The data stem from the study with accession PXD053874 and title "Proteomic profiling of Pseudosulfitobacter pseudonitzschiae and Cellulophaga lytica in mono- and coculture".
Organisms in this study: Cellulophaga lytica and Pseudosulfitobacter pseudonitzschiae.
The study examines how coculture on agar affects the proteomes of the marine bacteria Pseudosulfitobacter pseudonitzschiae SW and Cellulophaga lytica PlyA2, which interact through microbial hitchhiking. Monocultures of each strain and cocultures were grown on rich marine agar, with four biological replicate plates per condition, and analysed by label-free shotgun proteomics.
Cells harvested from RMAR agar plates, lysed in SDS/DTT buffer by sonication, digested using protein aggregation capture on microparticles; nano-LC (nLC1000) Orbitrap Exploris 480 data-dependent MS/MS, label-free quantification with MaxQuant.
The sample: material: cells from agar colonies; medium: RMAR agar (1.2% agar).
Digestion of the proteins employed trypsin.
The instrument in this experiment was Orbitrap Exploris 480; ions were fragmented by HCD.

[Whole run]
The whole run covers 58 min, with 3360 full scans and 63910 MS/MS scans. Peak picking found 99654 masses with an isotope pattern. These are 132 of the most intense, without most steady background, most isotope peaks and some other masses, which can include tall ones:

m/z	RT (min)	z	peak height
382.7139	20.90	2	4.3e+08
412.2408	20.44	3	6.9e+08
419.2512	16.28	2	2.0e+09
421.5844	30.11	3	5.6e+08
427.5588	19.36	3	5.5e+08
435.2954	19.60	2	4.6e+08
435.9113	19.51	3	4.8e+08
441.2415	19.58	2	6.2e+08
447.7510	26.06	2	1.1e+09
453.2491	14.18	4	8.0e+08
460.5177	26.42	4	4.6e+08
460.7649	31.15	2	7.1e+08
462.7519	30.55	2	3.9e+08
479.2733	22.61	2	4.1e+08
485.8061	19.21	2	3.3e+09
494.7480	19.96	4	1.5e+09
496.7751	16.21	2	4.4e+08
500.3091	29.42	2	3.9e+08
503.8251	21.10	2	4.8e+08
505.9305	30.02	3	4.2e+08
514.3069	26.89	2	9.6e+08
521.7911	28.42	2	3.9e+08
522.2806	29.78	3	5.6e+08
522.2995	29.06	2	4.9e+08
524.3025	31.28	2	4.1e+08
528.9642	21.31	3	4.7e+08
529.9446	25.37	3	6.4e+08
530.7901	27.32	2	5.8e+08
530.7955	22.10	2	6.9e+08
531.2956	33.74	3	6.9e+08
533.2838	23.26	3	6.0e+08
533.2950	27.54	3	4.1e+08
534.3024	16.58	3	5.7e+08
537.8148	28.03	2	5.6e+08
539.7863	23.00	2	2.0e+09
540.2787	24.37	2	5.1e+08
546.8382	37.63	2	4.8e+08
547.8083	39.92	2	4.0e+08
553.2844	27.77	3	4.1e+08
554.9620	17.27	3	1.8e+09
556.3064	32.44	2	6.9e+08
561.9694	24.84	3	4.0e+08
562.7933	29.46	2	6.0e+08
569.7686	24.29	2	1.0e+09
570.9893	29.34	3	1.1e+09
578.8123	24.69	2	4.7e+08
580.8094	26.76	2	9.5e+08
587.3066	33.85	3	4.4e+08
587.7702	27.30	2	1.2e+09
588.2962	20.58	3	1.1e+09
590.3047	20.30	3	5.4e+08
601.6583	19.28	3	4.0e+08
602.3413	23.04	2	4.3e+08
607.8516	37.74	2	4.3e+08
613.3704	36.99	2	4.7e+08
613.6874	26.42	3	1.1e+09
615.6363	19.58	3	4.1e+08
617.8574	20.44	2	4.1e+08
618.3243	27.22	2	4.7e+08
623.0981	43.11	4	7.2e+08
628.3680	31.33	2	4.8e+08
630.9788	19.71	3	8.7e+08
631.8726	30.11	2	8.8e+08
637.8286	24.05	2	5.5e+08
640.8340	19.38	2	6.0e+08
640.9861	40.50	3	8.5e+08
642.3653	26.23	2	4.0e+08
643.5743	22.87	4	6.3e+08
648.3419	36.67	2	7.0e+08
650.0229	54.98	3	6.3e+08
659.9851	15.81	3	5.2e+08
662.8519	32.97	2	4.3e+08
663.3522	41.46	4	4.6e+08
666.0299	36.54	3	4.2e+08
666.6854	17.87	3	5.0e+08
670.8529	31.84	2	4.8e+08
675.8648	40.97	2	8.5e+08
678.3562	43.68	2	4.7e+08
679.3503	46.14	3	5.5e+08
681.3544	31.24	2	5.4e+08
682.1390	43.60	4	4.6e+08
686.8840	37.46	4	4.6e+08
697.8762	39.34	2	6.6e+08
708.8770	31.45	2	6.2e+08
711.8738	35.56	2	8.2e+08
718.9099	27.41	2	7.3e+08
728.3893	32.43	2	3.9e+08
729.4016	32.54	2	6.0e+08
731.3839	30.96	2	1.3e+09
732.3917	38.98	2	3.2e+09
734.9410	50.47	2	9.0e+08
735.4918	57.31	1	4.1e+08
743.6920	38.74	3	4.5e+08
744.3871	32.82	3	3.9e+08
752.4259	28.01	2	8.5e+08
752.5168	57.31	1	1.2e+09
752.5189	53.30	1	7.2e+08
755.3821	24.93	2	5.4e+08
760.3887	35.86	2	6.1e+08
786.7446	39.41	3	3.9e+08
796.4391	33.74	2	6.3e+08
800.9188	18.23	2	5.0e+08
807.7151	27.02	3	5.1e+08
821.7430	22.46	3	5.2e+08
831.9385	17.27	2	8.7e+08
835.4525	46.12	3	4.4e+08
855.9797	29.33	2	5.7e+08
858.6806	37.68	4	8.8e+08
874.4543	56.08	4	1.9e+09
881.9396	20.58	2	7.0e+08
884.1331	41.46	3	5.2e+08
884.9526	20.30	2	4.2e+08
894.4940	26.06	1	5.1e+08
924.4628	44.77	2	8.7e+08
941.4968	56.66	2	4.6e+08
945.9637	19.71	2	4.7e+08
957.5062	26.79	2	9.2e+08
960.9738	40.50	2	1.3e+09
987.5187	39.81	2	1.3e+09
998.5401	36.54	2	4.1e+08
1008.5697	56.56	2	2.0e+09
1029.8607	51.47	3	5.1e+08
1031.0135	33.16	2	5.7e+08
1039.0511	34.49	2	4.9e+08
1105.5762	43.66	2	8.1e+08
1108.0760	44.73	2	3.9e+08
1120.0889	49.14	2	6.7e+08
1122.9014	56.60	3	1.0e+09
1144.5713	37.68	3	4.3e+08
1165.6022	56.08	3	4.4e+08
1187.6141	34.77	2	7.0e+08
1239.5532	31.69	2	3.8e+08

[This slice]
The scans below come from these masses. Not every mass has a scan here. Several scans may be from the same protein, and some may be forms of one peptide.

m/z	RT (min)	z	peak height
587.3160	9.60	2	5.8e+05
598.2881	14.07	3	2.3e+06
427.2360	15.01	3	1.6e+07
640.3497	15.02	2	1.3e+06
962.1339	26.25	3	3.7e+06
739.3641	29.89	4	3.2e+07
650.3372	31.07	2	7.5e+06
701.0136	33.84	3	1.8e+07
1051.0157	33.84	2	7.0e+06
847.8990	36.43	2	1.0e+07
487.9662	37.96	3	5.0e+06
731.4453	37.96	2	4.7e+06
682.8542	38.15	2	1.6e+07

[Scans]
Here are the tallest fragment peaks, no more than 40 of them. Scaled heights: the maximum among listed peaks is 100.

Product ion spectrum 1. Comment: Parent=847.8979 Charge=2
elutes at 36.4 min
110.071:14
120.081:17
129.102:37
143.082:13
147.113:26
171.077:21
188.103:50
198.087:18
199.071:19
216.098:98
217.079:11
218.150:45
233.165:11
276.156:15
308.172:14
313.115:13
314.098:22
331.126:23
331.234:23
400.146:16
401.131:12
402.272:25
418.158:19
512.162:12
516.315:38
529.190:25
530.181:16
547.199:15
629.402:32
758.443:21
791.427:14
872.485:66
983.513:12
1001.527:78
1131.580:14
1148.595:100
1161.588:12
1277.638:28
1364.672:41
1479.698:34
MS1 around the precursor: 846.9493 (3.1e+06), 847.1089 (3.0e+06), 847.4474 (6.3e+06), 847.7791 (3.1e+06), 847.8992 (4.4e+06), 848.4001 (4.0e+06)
Top candidate: NTDSEFENELNALAK
Confidence in the match: 0.99
From: DUF4177 domain-containing protein (Celly_0505, F0RA11)
Ions assigned:
y1 147.113
y2 218.150
y3 331.234
y4 402.272
y5 516.315
y6 629.402
y7 758.443
y8 872.485
y9 1001.527
y10 1148.595
y11 1277.638
y12 1364.672
y13 1479.698
b2 216.098
b3 331.126
b4 418.158
b5 547.199
y1-H2O 129.102
y9-H2O 983.513
b2-H2O 198.087
b2-NH3 199.071
b3-H2O 313.115
b3-NH3 314.098
b4-H2O 400.146
b4-NH3 401.131
b5-H2O 529.190
a2 188.103
immonium F 120.081

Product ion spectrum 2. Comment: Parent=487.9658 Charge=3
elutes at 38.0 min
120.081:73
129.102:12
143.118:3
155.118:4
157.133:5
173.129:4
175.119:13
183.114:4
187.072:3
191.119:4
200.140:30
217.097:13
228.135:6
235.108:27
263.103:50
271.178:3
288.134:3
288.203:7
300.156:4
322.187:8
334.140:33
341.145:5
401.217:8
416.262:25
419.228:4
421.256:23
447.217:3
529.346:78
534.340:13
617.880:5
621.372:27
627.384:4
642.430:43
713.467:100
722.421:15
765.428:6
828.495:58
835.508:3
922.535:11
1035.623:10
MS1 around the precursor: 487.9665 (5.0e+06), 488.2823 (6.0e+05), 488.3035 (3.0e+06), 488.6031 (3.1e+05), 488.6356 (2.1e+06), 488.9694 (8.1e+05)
Top candidate: NIAKLSLTSLVFR
Confidence in the match: 0.99
From: DUF3575 domain-containing protein (Celly_0556, F0RAJ8)
Ions assigned:
y1 175.119
y2 322.187
y3 421.256
y4 534.340
y5 621.372
y6 722.421
y7 835.508
y8 922.535
y9 1035.623
y11^2 617.880
b2 228.135
b6 627.384
a2 200.140
a3 271.178
immonium F 120.081

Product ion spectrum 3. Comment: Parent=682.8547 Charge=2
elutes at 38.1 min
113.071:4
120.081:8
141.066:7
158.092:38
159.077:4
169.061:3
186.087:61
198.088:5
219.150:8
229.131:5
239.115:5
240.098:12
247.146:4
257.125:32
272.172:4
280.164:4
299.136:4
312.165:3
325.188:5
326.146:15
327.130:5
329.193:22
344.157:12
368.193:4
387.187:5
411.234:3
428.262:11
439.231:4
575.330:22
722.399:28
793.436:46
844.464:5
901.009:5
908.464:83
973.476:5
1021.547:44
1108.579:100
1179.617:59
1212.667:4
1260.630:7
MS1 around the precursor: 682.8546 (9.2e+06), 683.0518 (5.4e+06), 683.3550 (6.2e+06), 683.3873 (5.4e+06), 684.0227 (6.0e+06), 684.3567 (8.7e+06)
Top candidate: ATGNLGGWVQFSK
Confidence in the match: 0.40
From: Glycosyltransferase family 4 protein (JQX14_20590, A0A9Q2NPA1, Pseudosulfitobacter pseudonitzschiae), if the peptide is right
Ions assigned:
y8 908.464
y9 1021.547
b4 344.157
b4-H2O 326.146
b4-NH3 327.130
b5-H2O 439.231
immonium F 120.081

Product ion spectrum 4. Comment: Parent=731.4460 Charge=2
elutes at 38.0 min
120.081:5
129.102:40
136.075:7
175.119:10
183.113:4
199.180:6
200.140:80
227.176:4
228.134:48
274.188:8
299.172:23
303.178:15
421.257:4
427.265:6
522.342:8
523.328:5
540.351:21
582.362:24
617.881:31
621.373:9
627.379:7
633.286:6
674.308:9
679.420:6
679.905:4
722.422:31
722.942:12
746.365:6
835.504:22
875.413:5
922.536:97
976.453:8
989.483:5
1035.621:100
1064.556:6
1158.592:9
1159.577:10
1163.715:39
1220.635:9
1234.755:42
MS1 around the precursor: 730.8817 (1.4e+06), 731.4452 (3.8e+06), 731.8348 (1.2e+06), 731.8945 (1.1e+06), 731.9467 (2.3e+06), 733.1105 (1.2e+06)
The same neutral mass as scan 2, at another charge and at about the same time. Recurring here: that scan's y1, y3, y5, y6, y7, y8, y9 and y11^2.
Top candidate: NIAKLSLTSLVFR
Confidence in the match: 0.99
From: DUF3575 domain-containing protein (Celly_0556, F0RAJ8)
Ions assigned:
y1 175.119
y3 421.257
y5 621.373
y6 722.422
y7 835.504
y8 922.536
y9 1035.621
y10 1163.715
y10^2 582.362
y11 1234.755
y11^2 617.881
b2 228.134
b3 299.172
b4 427.265
b5 540.351
b6 627.379
b5-H2O 522.342
b5-NH3 523.328
a2 200.140
immonium F 120.081

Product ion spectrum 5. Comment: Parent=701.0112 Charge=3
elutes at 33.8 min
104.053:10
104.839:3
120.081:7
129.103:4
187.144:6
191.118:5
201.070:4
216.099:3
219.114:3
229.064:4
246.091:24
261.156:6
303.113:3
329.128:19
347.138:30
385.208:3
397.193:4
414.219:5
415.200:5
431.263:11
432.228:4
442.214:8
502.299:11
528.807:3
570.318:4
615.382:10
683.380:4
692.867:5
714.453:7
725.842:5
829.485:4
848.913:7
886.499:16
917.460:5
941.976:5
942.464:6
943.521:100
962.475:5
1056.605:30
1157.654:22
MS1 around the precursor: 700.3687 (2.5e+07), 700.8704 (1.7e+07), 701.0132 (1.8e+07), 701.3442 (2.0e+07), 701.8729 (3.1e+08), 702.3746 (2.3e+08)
Top candidate: AFSVFVMNDKGETMLQQR
Confidence in the match: 0.60
From: Isopentenyl-diphosphate delta-isomerase (Celly_0513, F0RA19), if the peptide is right
Ions assigned:
y8 962.475
y12^2 725.842
y14^2 848.913
y16^2 941.976
b2 219.114
a2 191.118
immonium M 104.053
immonium F 120.081
Likely also present: MNTIGGDVLAGLNK (2+, m/z 701.87): b2 246.091, y2 261.156, b3 347.138, y4 431.263, y5 502.299, y6 615.382, y7 714.453, y8 829.485, y9 886.499, y10 943.521, y11 1056.605, y12 1157.654

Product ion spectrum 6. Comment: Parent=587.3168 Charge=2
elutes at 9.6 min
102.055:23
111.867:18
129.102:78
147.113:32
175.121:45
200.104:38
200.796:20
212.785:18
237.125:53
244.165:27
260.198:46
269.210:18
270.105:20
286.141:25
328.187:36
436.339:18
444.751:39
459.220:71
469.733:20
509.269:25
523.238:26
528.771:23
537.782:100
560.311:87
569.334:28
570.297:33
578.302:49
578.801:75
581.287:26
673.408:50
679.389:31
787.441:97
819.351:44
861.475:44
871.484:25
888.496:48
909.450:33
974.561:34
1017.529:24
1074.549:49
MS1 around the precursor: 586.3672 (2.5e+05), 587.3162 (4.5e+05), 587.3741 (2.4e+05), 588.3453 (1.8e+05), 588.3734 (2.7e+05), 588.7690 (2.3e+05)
Top candidate: VGETNLEAGKR
Confidence in the match: 0.99
From: Isopentenyl-diphosphate delta-isomerase (Celly_0513, F0RA19)
Ions assigned:
y1 175.121
y5 560.311
y6 673.408
y7 787.441
y8 888.496
y8^2 444.751
y9 1017.529
y9^2 509.269
y10 1074.549
y10^2 537.782
b3 286.141
y10-H2O^2 528.771
a2 129.102
precursor-H2O^2 578.302
precursor-NH3^2 578.801
immonium E 102.055

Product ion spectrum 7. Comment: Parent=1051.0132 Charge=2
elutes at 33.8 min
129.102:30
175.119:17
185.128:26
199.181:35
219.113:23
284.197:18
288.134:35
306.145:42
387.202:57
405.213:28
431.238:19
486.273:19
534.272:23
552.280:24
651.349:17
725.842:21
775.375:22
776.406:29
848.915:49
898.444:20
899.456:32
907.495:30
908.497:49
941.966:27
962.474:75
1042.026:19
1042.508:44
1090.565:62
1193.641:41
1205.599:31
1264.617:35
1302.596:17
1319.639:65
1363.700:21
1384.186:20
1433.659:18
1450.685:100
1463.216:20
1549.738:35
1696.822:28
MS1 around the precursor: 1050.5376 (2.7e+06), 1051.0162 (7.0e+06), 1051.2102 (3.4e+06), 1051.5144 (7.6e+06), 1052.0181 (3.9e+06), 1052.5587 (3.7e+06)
Top candidate: AFSVFVMNDKGETMLQQR
Confidence in the match: 0.99
From: Isopentenyl-diphosphate delta-isomerase (Celly_0513, F0RA19)
Ions assigned:
y1 175.119
y3 431.238
y6 776.406
y8 962.474
y9 1090.565
y10 1205.599
y11 1319.639
y12 1450.685
y12^2 725.842
y13 1549.738
y13^2 775.375
y14 1696.822
y14^2 848.915
y15^2 898.444
y16^2 941.966
b2 219.113
b3 306.145
b4 405.213
b5 552.280
b6 651.349
y11-NH3 1302.596
y12-NH3 1433.659
b3-H2O 288.134
b4-H2O 387.202
b5-H2O 534.272
precursor-H2O^2 1042.026
precursor-NH3^2 1042.508

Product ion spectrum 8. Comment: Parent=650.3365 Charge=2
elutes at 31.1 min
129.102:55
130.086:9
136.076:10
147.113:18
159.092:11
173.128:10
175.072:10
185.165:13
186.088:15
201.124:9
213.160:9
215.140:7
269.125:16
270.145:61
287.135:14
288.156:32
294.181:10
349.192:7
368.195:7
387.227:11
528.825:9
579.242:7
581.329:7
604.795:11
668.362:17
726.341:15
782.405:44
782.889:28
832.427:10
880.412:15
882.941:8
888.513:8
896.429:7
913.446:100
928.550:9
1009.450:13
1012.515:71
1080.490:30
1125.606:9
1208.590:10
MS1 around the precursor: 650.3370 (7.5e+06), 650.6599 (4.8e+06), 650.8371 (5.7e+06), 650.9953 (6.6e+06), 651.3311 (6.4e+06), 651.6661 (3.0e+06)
Top candidate: SSIVMNSSSLFK
Confidence in the match: 0.99
From: DUF4177 domain-containing protein (Celly_0505, F0RA11)
Ions assigned:
y1 147.113
y2 294.181
y5 581.329
y6 668.362
y7 782.405
y8 913.446
y9 1012.515
y10 1125.606
b2 175.072
b3 288.156
b4 387.227
y1-H2O 129.102
y1-NH3 130.086
b3-H2O 270.145
internal SI-CO 173.128
internal IV-CO 185.165
internal SI 201.124
internal IV 213.160
Likely also present: ANTVLGWKAESTLDDAMK (3+, m/z 650.66): b2 186.088, b3 287.135, y3 349.192, y5 579.242, y8 880.412, y9 1009.450, y10 1080.490, y11 1208.590

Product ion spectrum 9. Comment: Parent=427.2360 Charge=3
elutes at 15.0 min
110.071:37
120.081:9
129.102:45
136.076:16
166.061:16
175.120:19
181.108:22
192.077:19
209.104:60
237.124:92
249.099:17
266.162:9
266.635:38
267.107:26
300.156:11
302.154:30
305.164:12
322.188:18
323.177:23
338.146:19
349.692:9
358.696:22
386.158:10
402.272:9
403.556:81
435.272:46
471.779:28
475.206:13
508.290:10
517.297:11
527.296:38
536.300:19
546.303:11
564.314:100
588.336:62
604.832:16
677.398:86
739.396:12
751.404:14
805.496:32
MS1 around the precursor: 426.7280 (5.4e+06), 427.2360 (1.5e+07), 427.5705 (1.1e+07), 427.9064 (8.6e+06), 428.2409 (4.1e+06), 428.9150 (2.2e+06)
Top candidate: AHEHKLEIFR
Confidence in the match: 0.99
From: Cytochrome C oxidase subunit IV (Celly_1885, F0RCL1)
Ions assigned:
y1 175.120
y2 322.188
y3 435.272
y4 564.314
y5 677.398
y6 805.496
y7^2 471.779
y8^2 536.300
y9^2 604.832
y9^3 403.556
b2 209.104
b3 338.146
b4 475.206
b5^2 302.154
b6^2 358.696
y2-NH3 305.164
y4-H2O 546.303
y8-H2O^2 527.296
b6-H2O^2 349.692
a2 181.108
internal HE-H2O 249.099
internal HK 266.162
internal HE 267.107
internal EHKL 508.290
immonium H 110.071
immonium F 120.081
Likely also present: TYADLAAK (2+, m/z 426.73): y4 402.272, y5 517.297, y6 588.336, y7 751.404

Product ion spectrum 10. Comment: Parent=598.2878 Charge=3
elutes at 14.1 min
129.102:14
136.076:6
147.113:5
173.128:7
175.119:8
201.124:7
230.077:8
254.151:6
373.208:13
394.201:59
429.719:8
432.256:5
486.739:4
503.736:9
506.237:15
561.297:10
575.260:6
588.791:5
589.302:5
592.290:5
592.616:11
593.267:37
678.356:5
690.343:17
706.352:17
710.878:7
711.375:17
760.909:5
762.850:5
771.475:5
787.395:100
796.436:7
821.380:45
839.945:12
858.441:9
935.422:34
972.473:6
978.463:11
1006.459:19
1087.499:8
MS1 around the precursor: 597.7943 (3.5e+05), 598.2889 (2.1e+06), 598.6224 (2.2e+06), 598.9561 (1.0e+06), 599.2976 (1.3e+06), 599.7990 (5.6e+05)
Top candidate: no reliable match

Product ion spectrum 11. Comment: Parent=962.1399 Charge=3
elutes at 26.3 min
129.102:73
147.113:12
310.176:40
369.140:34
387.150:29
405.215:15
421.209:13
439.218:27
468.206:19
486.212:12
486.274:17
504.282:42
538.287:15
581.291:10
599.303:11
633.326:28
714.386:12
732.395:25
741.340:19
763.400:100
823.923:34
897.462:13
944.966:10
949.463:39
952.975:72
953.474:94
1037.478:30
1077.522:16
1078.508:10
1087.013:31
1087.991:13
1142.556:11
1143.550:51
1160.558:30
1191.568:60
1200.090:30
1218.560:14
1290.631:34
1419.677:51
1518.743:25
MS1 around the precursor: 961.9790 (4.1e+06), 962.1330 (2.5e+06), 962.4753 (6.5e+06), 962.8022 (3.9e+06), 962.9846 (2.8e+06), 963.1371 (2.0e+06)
Top candidate: EEQVILVNEQDQQIGTMGKMEAHEK
Confidence in the match: 0.90
From: Isopentenyl-diphosphate delta-isomerase (Celly_0513, F0RA19)
Ions assigned:
y1 147.113
y11 1218.560
y18^2 1037.478
y19^2 1087.013
y20^2 1143.550
y21^2 1200.090
b3 387.150
b5 599.303
y1-H2O 129.102
y21-NH3^2 1191.568
b3-H2O 369.140
b4-H2O 468.206
b5-H2O 581.291

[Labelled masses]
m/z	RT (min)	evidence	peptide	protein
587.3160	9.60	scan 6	VGETNLEAGKR	Isopentenyl-diphosphate delta-isomerase (F0RA19)
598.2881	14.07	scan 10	unlabelled	-
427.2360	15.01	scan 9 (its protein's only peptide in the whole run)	AHEHKLEIFR	Cytochrome C oxidase subunit IV (F0RCL1) (rests on one peptide)
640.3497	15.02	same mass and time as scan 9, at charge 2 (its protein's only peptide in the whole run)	AHEHKLEIFR	Cytochrome C oxidase subunit IV (F0RCL1) (rests on one peptide)
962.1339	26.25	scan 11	EEQVILVNEQDQQIGTMGKMEAHEK	Isopentenyl-diphosphate delta-isomerase (F0RA19)
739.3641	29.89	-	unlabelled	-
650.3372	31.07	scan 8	SSIVMNSSSLFK	DUF4177 domain-containing protein (F0RA11)
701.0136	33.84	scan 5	AFSVFVMNDKGETMLQQR (uncertain)	Isopentenyl-diphosphate delta-isomerase (F0RA19), if the peptide is right
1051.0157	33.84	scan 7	AFSVFVMNDKGETMLQQR	Isopentenyl-diphosphate delta-isomerase (F0RA19)
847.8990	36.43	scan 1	NTDSEFENELNALAK	DUF4177 domain-containing protein (F0RA11)
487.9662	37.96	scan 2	NIAKLSLTSLVFR	DUF3575 domain-containing protein (F0RAJ8)
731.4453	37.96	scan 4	NIAKLSLTSLVFR	DUF3575 domain-containing protein (F0RAJ8)
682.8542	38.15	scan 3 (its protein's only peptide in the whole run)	ATGNLGGWVQFSK (only a guess)	Glycosyltransferase family 4 protein (A0A9Q2NPA1), if the peptide is right (rests on one peptide)

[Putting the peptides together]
- Scans 1 and 8: 2 peptides of DUF4177 domain-containing protein (Celly_0505, F0RA11). These scans cover residues 15-29 and 36-47 of its 58 residues.
- Scans 6, 7 and 11: 3 peptides of Isopentenyl-diphosphate delta-isomerase (Celly_0513, F0RA19). These scans cover residues 3-27, 33-50 and 71-81 of its 175 residues. Scan 5 may belong here too.